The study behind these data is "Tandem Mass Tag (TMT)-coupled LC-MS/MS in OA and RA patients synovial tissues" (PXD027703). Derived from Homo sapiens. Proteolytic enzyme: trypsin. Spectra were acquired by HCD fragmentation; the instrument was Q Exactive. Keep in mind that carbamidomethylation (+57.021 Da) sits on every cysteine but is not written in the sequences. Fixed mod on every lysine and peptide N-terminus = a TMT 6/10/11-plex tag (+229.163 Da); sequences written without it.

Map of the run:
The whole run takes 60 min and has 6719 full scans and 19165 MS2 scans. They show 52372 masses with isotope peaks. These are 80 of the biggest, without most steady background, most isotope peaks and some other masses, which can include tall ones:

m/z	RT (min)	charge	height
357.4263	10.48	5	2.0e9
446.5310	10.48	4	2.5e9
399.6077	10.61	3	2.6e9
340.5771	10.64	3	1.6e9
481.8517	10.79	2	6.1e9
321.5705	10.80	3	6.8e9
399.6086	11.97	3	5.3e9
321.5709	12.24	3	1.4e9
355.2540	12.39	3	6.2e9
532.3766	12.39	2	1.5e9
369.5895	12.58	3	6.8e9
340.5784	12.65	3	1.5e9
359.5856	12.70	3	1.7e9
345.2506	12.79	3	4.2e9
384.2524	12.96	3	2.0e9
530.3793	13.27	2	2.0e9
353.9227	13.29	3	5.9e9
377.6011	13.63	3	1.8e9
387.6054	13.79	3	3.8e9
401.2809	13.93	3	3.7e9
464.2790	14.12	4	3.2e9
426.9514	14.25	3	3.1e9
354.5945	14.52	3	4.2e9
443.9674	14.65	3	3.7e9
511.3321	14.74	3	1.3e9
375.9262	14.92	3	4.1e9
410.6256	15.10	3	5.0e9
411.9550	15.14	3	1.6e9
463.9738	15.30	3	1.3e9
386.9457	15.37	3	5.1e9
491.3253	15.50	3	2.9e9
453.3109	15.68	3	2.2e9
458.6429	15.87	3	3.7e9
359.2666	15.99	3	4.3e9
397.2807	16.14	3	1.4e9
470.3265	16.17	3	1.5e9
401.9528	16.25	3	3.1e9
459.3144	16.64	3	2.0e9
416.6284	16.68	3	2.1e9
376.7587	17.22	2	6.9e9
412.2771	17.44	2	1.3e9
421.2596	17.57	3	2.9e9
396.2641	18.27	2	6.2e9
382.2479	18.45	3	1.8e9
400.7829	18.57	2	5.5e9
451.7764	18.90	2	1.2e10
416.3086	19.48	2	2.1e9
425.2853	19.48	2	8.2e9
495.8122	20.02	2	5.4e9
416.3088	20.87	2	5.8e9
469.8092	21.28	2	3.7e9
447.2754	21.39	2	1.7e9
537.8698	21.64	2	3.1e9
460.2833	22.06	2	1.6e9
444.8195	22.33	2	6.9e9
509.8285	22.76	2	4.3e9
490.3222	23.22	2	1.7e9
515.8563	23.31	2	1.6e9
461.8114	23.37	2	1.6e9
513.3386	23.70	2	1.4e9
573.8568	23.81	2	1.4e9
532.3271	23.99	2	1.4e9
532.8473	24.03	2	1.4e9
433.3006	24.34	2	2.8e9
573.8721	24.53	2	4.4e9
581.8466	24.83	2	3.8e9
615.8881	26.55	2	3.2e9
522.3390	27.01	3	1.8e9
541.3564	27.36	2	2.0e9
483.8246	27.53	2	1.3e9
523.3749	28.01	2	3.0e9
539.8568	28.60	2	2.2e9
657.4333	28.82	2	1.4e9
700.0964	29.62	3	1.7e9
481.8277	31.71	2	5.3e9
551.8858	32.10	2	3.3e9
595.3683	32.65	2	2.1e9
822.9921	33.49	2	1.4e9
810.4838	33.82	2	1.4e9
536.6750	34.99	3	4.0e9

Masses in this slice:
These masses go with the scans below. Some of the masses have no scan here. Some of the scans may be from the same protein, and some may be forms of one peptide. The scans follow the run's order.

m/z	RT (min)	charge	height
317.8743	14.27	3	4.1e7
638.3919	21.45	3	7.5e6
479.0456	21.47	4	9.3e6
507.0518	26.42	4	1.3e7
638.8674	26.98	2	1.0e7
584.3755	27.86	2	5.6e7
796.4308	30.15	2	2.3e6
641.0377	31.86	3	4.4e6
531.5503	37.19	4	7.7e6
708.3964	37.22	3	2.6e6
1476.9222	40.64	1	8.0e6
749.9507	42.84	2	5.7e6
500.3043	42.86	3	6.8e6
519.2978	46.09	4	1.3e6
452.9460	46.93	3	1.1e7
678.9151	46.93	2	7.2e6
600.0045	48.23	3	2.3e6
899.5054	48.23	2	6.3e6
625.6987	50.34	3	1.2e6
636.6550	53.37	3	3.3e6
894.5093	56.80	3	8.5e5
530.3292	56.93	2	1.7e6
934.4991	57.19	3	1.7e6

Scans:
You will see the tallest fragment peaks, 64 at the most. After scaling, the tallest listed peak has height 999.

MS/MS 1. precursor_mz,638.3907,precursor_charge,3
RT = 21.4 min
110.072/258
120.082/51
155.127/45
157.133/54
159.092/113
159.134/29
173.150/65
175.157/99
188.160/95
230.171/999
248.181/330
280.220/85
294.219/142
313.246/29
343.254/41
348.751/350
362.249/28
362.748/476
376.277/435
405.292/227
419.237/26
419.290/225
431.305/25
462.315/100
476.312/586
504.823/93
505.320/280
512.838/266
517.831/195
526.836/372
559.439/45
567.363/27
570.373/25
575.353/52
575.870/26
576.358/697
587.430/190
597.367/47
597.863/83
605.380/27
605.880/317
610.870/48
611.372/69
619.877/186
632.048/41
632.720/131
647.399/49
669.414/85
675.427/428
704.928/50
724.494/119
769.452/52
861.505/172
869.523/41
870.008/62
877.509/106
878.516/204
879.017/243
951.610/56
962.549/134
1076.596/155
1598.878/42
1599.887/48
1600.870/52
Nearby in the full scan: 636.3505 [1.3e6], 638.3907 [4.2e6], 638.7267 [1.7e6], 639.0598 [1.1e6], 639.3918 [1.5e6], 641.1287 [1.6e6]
Assignment: KHINTWVAEK
Probability: 99%
Protein: Serpin B6 (SERPINB6, P35237)
Annotated peaks:
- immonium H, 110.072
- immonium W, 159.092
- whole tag, 230.171
- b1(2+), 294.219
- b2(2+), 362.748
- y1, 376.277
- b3(2+), 419.290
- b4(2+), 476.312
- y2, 505.320
- b5-18(2+), 517.831
- b5(2+), 526.836
- a1, 559.439
- y3, 576.358
- b1, 587.430
- b6-18(2+), 610.870
- b6-18(2+) isotope, 611.372
- b6(2+), 619.877
- parent-17(3+), 632.720
- b7(2+), 669.414
- y4, 675.427
- b8(2+), 704.928
- b2, 724.494
- b9(2+), 769.452
- y5, 861.505
- b4, 951.610
- y6, 962.549
- y7, 1076.596

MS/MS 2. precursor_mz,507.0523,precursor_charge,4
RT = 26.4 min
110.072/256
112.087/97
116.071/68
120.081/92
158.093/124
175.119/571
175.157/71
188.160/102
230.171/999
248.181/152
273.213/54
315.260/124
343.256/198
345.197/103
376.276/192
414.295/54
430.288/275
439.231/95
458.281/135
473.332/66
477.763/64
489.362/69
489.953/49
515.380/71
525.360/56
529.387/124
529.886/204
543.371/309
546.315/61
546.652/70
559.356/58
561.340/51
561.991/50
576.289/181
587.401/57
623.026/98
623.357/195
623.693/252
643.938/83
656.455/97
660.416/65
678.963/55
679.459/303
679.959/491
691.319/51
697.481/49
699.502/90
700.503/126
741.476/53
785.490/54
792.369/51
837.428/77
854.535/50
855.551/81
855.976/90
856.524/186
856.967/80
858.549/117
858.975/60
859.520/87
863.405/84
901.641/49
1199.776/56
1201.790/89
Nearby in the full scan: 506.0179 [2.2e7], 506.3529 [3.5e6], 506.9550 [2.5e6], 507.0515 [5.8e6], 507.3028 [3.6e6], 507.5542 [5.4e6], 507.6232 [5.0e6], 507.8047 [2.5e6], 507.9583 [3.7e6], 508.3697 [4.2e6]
Assignment: no confident match
Seems to contain ions of: LSIIATDHTYR (3+, m/z 506.96): y1 175.119, b2 430.288, y3 439.231, b3 543.371, y4 576.289, b4 656.455, y5 691.319, y6 792.369, y7 863.405

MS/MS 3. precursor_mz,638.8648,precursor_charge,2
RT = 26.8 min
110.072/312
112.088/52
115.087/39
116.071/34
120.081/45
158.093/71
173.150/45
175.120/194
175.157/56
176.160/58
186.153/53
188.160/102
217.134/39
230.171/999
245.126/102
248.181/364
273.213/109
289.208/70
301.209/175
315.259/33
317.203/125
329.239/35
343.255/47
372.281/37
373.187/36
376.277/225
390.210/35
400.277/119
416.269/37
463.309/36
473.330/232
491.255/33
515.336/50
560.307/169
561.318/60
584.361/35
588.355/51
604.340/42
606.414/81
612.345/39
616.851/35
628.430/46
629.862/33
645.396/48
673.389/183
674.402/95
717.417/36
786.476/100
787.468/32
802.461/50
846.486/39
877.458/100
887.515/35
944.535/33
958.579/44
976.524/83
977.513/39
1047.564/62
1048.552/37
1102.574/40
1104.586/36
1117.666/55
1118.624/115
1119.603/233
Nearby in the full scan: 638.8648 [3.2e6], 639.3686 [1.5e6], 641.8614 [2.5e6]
Assignment: AVCLLTGASR
Probability: 99%
Protein: Sepiapterin reductase (SPR, P35270)
Annotated peaks:
- immonium R-17, 112.088
- y1-17, 158.093
- y1, 175.120
- whole tag, 230.171
- y2-17, 245.126
- a1, 273.213
- b1, 301.209
- a2, 372.281
- y4-17, 373.187
- y4, 390.210
- b2, 400.277
- y5, 491.255
- b3, 560.307
- y6, 604.340
- parent-18(2+), 629.862
- a4, 645.396
- b4, 673.389
- y7, 717.417
- b5, 786.476
- y8, 877.458
- b6, 887.515
- b7, 944.535
- y9, 976.524

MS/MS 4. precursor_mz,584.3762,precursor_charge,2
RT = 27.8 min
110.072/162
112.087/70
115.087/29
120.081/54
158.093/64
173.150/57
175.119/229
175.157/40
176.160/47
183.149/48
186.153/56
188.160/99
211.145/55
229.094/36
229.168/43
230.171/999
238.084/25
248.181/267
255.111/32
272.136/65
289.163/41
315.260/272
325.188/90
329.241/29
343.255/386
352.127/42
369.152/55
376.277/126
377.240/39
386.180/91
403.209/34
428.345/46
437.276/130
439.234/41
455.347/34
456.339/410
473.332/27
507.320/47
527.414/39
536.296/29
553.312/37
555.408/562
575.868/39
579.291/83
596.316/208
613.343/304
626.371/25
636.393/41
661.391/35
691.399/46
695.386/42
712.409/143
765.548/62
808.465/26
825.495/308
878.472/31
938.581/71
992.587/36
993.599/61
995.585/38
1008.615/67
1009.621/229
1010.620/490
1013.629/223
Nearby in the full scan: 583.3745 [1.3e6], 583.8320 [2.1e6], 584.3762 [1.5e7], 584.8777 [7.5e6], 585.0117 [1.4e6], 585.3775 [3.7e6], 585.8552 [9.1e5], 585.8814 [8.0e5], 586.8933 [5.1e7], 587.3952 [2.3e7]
Assignment: IIVPLNNR
Probability: 99%
Protein: Immunoglobulin J chain (JCHAIN, P01591)
Annotated peaks:
- immonium R-17, 112.087
- y1-17, 158.093
- y1, 175.119
- int(PL-28), 183.149
- int(PL), 211.145
- int(NN), 229.094
- whole tag, 230.171
- y2-17, 272.136
- y2, 289.163
- a1, 315.260
- int(PLN), 325.188
- b1, 343.255
- y3-17, 386.180
- y3, 403.209
- a2, 428.345
- int(PLNN), 439.234
- b2, 456.339
- a3, 527.414
- b3, 555.408
- parent-17(2+), 575.868
- y5-17, 596.316
- y5, 613.343
- y6-17, 695.386
- y6, 712.409
- b5, 765.548
- y7-17, 808.465
- y7, 825.495

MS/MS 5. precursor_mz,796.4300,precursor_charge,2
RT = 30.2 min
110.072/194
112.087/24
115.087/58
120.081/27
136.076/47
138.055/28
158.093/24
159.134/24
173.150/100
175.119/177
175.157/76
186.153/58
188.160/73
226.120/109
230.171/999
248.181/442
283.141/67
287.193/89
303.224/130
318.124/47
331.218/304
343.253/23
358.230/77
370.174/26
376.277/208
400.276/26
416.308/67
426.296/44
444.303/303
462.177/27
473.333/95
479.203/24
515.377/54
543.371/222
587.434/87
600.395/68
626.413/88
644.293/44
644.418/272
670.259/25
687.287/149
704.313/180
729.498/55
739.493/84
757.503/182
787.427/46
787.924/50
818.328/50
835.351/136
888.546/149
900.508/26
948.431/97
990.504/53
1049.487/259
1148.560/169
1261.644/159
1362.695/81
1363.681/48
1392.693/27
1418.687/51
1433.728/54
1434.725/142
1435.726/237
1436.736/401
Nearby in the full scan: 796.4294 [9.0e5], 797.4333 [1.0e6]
Assignment: TLVTIMPQGSCR
Probability: 99%
Protein: Cartilage intermediate layer protein 2 (CILP2, Q8IUL8)
Annotated peaks:
- immonium R-17, 112.087
- y1-17, 158.093
- y1, 175.119
- int(PQ), 226.120
- whole tag, 230.171
- int(PQG), 283.141
- a1, 303.224
- y2-17, 318.124
- b1, 331.218
- int(PQGS), 370.174
- a2, 416.308
- b2-18, 426.296
- b2, 444.303
- y4-17, 462.177
- y4, 479.203
- a3, 515.377
- b3, 543.371
- b4-18, 626.413
- b4, 644.418
- y6-17, 687.287
- y6, 704.313
- b5-18, 739.493
- b5, 757.503
- parent-18(2+), 787.427
- parent-17(2+), 787.924
- y7-17, 818.328
- y7, 835.351
- b6, 888.546
- y8, 948.431
- y9, 1049.487
- y10, 1148.560
- y11, 1261.644

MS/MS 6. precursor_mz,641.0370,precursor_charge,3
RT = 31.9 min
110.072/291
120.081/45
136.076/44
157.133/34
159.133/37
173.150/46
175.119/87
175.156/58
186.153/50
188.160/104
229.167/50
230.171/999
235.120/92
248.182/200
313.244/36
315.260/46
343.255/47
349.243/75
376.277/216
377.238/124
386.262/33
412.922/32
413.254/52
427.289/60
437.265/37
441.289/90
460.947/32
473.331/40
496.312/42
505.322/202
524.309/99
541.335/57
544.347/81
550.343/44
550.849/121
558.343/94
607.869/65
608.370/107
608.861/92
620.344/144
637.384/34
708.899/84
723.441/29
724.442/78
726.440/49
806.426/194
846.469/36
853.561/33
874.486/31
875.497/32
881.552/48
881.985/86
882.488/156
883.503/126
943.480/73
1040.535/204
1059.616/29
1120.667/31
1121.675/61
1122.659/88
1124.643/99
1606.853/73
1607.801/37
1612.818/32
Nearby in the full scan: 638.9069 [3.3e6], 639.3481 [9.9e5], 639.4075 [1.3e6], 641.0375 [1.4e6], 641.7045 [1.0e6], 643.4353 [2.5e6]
Assignment: FFKPHWDEK
Probability: 99%
Protein: Serpin H1 (SERPINH1, P50454)
Annotated peaks:
- immonium H, 110.072
- immonium F, 120.081
- whole tag, 230.171
- a1, 349.243
- y1, 376.277
- b1, 377.238
- b3(2+), 441.289
- a2, 496.312
- y2, 505.322
- b2, 524.309
- b5(2+), 558.343
- y3, 620.344
- b7(2+), 708.899
- y4, 806.426
- a3, 853.561
- b3, 881.552
- y5, 943.480
- y6, 1040.535

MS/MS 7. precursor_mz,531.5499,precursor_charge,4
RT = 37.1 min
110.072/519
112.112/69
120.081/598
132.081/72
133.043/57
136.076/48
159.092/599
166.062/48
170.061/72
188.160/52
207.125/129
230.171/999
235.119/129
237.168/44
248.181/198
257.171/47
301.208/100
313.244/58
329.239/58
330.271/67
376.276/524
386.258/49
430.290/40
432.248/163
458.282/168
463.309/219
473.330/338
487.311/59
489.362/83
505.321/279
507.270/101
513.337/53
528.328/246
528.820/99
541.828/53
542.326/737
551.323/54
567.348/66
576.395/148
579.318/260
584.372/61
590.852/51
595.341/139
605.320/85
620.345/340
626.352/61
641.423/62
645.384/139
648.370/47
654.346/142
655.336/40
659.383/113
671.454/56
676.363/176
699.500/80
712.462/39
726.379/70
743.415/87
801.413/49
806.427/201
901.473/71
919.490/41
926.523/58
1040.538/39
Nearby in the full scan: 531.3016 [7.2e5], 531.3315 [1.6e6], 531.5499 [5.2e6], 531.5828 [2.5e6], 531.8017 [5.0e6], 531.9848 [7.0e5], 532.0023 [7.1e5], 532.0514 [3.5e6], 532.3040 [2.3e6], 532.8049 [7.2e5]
Relative to scan 6, this peptide measures about 202.08 Da heavier. Shared peaks include scan 6's y1, y2, y3, y4 and y6. Moved by the same mass, divided by the ion's charge: that scan's b1 to 579.318 (b3 here), b2 to 726.379 (b4 here), b3(2+) to 542.326 (b5(2+) here), b5(2+) to 659.383 (b7(2+) here).
Assignment: AMFFKPHWDEK
Probability: 99%
Protein: Serpin H1 (SERPINH1, P50454)
Annotated peaks:
- immonium H, 110.072
- immonium F, 120.081
- immonium W, 159.092
- int(PH-28), 207.125
- whole tag, 230.171
- int(PH), 235.119
- b1, 301.208
- y1, 376.276
- b2, 432.248
- y2-18, 487.311
- y2, 505.321
- b5(2+), 542.326
- a3, 551.323
- b3, 579.318
- b6(2+), 590.852
- y3, 620.345
- b7(2+), 659.383
- b4, 726.379
- b8-18(2+), 743.415
- y4, 806.427
- y6, 1040.538

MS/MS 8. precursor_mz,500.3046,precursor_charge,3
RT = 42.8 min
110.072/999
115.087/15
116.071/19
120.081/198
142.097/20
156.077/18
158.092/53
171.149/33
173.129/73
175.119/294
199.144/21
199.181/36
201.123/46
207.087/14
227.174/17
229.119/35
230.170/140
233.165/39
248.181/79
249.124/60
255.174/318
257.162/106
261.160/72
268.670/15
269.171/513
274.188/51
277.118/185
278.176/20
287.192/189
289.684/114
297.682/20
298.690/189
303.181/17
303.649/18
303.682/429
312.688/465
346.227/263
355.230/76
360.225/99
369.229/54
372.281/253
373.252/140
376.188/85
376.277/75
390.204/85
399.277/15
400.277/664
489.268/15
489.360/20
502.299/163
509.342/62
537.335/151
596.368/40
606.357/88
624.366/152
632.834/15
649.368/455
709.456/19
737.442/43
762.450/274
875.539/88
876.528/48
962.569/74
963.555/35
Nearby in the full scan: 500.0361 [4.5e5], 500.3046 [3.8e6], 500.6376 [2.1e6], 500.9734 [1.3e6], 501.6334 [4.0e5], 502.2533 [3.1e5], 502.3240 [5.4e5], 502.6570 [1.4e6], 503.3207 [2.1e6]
Assignment: GLHSLIFEVVR
Probability: 99%
Protein: Myotilin (MYOT, Q9UBF9)
Annotated peaks:
- immonium H, 110.072
- immonium F, 120.081
- y1-17, 158.092
- int(VV-28), 171.149
- int(SL-28), 173.129
- y1, 175.119
- int(VV), 199.144
- int(LI-28), 199.181
- int(SL), 201.123
- int(LI), 227.174
- int(EV), 229.119
- whole tag, 230.170
- int(IF-28), 233.165
- int(FE-28), 249.124
- y2-17, 257.162
- int(IF), 261.160
- b3(2+), 269.171
- y2, 274.188
- int(FE), 277.118
- b1, 287.192
- b4-18(2+), 303.682
- b4(2+), 312.688
- b5-18(2+), 360.225
- b5(2+), 369.229
- a2, 372.281
- y3, 373.252
- int(FEV), 376.188
- int(IFE), 390.204
- b2, 400.277
- int(IFEV), 489.268
- y4, 502.299
- a3, 509.342
- b3, 537.335
- b4-18, 606.357
- b4, 624.366
- y5, 649.368
- y6, 762.450
- y7, 875.539
- y8, 962.569

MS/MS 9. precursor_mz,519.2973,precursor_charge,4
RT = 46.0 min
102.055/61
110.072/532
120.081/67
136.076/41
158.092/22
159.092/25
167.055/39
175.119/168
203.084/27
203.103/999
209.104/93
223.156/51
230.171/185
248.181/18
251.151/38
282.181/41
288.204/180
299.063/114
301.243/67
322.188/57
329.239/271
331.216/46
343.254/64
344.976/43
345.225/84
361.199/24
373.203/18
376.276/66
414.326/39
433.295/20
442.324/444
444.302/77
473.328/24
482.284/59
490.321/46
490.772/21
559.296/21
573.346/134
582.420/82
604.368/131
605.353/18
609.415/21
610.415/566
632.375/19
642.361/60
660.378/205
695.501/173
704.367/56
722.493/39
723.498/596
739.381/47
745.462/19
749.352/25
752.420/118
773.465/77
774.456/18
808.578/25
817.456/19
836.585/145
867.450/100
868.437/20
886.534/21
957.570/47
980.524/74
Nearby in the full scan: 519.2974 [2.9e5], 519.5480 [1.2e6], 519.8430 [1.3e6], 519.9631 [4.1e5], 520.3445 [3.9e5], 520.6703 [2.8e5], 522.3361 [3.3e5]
Assignment: TLESLLAHLQEQHGLR
Probability: 99%
Protein: Ubiquitin-like modifier-activating enzyme 7 (UBA7, P41226)
Annotated peaks:
- immonium E, 102.055
- immonium H, 110.072
- y1-17, 158.092
- y1, 175.119
- whole tag, 230.171
- y2, 288.204
- int(LAH), 322.188
- b1, 331.216
- y3, 345.225
- y9(3+), 373.203
- b2, 444.302
- y4, 482.284
- y8(2+), 490.772
- y9(2+), 559.296
- b3, 573.346
- b9(2+), 604.368
- b4-18, 642.361
- b4, 660.378
- y6, 739.381
- a5, 745.462
- b5, 773.465
- y7, 867.450
- b6, 886.534
- b7, 957.570
- y8, 980.524

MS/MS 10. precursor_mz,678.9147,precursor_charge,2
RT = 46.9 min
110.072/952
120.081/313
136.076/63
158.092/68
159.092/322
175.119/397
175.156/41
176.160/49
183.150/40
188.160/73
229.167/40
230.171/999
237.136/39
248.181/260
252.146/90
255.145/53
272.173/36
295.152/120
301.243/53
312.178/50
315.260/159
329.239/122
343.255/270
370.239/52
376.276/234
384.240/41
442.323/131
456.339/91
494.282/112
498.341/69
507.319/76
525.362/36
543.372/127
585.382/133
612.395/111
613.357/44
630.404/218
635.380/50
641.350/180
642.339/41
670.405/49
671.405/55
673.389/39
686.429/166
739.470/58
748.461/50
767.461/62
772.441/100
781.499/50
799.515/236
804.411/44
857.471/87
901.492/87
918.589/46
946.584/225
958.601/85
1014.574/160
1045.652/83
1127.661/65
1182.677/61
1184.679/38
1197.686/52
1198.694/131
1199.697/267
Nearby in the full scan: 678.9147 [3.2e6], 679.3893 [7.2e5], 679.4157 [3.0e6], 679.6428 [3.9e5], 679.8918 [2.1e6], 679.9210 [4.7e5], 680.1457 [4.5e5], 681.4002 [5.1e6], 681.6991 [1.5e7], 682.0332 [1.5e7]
Assignment: LLETLFVHR
Probability: 99%
Protein: Very-long-chain enoyl-CoA reductase (TECR, Q9NZ01)
Annotated peaks:
- immonium H, 110.072
- immonium F, 120.081
- y1-17, 158.092
- y1, 175.119
- whole tag, 230.171
- int(VH), 237.136
- y2-17, 295.152
- y2, 312.178
- a1, 315.260
- b1, 343.255
- b2, 456.339
- b3, 585.382
- parent-17(2+), 670.405
- y5, 671.405
- b4, 686.429
- y6, 772.441
- b5-18, 781.499
- b5, 799.515
- y7, 901.492
- a6, 918.589
- b6, 946.584
- y8, 1014.574
- b7, 1045.652

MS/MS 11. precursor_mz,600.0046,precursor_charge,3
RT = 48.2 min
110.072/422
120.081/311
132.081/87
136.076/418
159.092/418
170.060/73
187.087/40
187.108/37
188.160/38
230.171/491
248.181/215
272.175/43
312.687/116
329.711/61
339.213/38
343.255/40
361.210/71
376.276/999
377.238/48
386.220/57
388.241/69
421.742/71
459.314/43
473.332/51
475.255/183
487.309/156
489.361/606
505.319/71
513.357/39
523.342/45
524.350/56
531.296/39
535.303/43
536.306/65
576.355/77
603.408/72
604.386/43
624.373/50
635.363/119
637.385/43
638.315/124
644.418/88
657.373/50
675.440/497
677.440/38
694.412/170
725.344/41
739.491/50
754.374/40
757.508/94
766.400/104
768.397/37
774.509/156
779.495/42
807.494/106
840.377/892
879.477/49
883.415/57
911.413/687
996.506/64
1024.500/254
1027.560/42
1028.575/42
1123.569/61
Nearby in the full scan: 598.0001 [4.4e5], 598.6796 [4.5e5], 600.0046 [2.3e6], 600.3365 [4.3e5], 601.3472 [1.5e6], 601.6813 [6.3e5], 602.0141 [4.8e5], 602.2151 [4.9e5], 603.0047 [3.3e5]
Assignment: MNYSDAIVWLK
Probability: 99%
Protein: Asparagine--tRNA ligase, cytoplasmic (NARS1, O43776)
Annotated peaks:
- immonium Y, 136.076
- immonium W, 159.092
- whole tag, 230.171
- y3-17(2+), 329.711
- b1, 361.210
- y1, 376.276
- b2, 475.255
- y2, 489.361
- b3, 638.315
- y3, 675.440
- b4, 725.344
- y4, 774.509
- b5, 840.377
- a6, 883.415
- b6, 911.413
- a7, 996.506
- b7, 1024.500
- b8, 1123.569

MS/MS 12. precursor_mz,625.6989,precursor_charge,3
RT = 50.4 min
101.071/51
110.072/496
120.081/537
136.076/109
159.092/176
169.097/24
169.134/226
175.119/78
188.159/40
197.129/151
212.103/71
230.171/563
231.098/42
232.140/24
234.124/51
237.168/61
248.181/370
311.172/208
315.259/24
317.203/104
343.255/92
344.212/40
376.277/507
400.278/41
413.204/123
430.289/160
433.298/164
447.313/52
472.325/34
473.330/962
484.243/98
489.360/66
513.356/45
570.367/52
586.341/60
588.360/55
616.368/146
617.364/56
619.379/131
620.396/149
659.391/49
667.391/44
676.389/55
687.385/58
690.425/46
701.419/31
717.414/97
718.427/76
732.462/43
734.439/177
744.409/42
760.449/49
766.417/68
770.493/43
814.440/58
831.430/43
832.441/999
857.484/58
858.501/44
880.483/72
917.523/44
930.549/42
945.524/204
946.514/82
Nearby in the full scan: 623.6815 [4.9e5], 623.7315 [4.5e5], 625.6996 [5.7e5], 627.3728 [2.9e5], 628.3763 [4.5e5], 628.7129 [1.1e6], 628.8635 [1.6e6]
Assignment: SLWTDIPVNFPK
Probability: 99%
Protein: Galactocerebrosidase (GALC, P54803)
Annotated peaks:
- immonium F, 120.081
- immonium W, 159.092
- int(PV-28), 169.134
- int(PV), 197.129
- whole tag, 230.171
- y2(2+), 237.168
- int(PVN), 311.172
- b1, 317.203
- y1, 376.277
- b2, 430.289
- y2, 473.330
- b3, 616.368
- y3, 620.396
- b4, 717.414
- y4, 734.439
- b5, 832.441
- b6, 945.524

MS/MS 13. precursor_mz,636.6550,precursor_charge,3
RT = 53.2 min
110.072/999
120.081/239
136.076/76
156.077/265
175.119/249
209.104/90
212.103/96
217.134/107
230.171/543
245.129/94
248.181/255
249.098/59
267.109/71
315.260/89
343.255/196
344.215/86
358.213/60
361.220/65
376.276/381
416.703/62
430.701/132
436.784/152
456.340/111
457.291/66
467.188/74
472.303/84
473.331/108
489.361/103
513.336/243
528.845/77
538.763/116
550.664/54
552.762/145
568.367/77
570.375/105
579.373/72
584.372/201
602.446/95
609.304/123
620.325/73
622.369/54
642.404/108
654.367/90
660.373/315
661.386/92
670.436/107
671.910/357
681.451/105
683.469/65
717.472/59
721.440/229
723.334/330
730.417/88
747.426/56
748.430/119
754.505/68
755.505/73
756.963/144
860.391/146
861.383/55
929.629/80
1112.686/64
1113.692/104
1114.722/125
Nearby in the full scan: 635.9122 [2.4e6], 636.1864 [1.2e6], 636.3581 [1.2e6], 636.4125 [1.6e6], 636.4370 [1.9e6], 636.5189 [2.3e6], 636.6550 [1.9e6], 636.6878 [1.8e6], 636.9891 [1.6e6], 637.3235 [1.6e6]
Assignment: FCADHPFLFFIQH
Probability: 55%
Protein: Serpin B6 (SERPINB6, P35237), if the peptide is right
Annotated peaks:
- immonium H, 110.072
- immonium F, 120.081
- y1, 156.077
- whole tag, 230.171
- y2-17, 267.109
- int(PFL), 358.213
- b5(2+), 430.701
- b7(2+), 552.762
- b8(2+), 609.304
- b4, 723.334
- b5, 860.391

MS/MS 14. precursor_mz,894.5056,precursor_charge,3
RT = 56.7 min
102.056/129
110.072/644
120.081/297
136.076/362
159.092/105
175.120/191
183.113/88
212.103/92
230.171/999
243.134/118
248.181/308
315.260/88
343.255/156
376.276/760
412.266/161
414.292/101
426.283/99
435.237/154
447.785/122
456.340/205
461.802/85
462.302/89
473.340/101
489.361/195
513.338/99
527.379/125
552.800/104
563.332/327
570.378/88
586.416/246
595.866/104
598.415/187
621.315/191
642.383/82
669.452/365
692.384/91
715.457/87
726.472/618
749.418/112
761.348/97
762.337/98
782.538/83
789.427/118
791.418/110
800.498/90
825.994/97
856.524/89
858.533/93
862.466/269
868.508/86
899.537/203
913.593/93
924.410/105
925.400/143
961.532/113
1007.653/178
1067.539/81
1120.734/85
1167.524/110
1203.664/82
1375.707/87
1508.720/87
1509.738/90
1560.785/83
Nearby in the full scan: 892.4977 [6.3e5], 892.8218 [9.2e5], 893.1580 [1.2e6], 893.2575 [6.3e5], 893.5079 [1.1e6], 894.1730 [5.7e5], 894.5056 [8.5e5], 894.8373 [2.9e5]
Assignment: ALLAAGPALIANGDELVAAVWPYR at M+1
Probability: 80%
Also possible: ALLAAGPALIAN(deam)GDELVAAVWPYR (confidence 15%)
The extra dalton could be deamidation or an isotope peak.
Protein: Endoplasmic reticulum transmembrane helix translocase (ATP13A1, Q9HD20)
Annotated peaks (top candidate):
- immonium E, 102.056
- immonium Y, 136.076
- immonium W, 159.092
- y1, 175.120
- whole tag, 230.171
- b2, 414.292
- y3, 435.237
- b3, 527.379
- b4, 598.415
- y4, 621.315
- b5, 669.452
- b6, 726.472
- y6, 791.418
- y7, 862.466
- y8, 961.532
- b9, 1007.653
- b10, 1120.734
- y10, 1203.664
- y12, 1375.707
- y14, 1560.785

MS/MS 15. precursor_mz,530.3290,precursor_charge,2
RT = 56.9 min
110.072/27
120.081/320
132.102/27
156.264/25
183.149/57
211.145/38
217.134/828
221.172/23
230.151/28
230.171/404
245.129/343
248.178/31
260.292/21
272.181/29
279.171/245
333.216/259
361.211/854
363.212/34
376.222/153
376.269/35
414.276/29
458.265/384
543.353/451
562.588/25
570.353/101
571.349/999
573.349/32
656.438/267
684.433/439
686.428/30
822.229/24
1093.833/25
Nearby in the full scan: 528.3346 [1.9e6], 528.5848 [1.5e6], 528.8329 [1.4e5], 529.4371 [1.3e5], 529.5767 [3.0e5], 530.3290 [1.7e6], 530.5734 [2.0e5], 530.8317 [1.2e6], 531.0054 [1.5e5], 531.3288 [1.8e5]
Assignment: MPIIPFL
Probability: 99%
Protein: Very-long-chain enoyl-CoA reductase (TECR, Q9NZ01)
Annotated peaks:
- immonium F, 120.081
- y1, 132.102
- int(PI-28), 183.149
- int(PI), 211.145
- int(PF-28), 217.134
- whole tag, 230.171
- int(PF), 245.129
- y2, 279.171
- a1, 333.216
- b1, 361.211
- y3, 376.222
- b2, 458.265
- a3, 543.353
- b3, 571.349
- a4, 656.438
- b4, 684.433

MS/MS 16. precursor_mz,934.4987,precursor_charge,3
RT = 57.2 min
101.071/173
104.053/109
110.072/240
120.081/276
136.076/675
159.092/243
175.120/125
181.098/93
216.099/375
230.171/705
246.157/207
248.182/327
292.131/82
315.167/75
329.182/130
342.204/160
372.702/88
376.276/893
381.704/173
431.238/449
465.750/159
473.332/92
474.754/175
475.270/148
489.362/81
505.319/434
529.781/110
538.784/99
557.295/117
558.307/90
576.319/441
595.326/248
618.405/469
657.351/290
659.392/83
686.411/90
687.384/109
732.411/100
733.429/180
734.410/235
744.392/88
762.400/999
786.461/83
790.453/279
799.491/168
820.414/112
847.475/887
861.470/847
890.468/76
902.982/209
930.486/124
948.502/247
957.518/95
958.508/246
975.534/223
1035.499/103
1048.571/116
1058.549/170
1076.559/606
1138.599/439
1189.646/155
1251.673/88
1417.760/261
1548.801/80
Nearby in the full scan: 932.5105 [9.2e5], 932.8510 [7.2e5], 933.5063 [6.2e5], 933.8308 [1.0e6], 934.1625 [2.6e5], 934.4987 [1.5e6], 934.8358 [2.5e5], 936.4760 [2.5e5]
Assignment: SGTTWVSQILDMIYQGGDLEK at M+2
Probability: 99%
Protein: Sulfotransferase 1A1 (SULT1A1, P50225) (or a close relative)
Annotated peaks:
- immonium Q, 101.071
- immonium M, 104.053
- immonium Y, 136.076
- immonium W, 159.092
- int(SQ), 216.099
- whole tag, 230.171
- int(YQ), 292.131
- int(VSQ), 315.167
- int(SQI), 329.182
- int(ILD), 342.204
- y1, 376.276
- b3, 475.270
- y2, 505.319
- b4-18, 558.307
- b4, 576.319
- y3, 618.405
- y4, 733.429
- a5, 734.410
- b5-18, 744.392
- b5, 762.400
- y5, 790.453
- y6, 847.475
- b6, 861.470
- b7-18, 930.486
- b7, 948.502
- y7-18, 957.518
- y7-17, 958.508
- y7, 975.534
- a8, 1048.571
- b8-18, 1058.549
- b8, 1076.559
- y8, 1138.599
- b9, 1189.646
- y9, 1251.673
- b11, 1417.760
- b12, 1548.801

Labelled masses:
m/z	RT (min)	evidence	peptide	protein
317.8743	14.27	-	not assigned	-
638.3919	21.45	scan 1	KHINTWVAEK	SERPINB6
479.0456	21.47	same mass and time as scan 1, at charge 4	KHINTWVAEK	SERPINB6
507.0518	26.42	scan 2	not assigned	-
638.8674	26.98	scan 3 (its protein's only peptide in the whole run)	AVCLLTGASR	SPR (rests on one peptide)
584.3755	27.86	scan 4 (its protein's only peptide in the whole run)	IIVPLNNR	JCHAIN (rests on one peptide)
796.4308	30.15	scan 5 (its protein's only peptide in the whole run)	TLVTIMPQGSCR	CILP2 (rests on one peptide)
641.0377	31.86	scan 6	FFKPHWDEK	SERPINH1
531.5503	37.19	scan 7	AMFFKPHWDEK	SERPINH1
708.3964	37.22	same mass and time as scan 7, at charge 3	AMFFKPHWDEK	SERPINH1
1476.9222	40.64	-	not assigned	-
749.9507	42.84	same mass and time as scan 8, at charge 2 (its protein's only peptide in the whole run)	GLHSLIFEVVR	MYOT (rests on one peptide)
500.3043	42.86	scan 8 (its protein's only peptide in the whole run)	GLHSLIFEVVR	MYOT (rests on one peptide)
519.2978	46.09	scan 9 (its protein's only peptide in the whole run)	TLESLLAHLQEQHGLR	UBA7 (rests on one peptide)
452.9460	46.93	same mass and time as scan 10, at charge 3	LLETLFVHR	TECR
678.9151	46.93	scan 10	LLETLFVHR	TECR
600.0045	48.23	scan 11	MNYSDAIVWLK	NARS1
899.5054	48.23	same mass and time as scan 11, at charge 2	MNYSDAIVWLK	NARS1
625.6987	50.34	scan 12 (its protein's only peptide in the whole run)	SLWTDIPVNFPK	GALC (rests on one peptide)
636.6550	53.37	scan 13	FCADHPFLFFIQH (uncertain)	SERPINB6, if the peptide is right
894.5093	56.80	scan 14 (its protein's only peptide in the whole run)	ALLAAGPALIANGDELVAAVWPYR at M+1 (uncertain)	ATP13A1 (rests on one peptide)
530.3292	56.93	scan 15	MPIIPFL	TECR
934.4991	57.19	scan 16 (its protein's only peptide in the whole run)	SGTTWVSQILDMIYQGGDLEK at M+2	SULT1A1 (or a close relative) (rests on one peptide)

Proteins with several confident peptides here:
- Scans 6 and 7: 2 peptides of Serpin H1 (SERPINH1, P50454). These scans cover residues 203-213 of its 418 residues.
- Scans 10 and 15: 2 peptides of Very-long-chain enoyl-CoA reductase (TECR, Q9NZ01). These scans cover residues 142-150 and 301-307 of its 308 residues.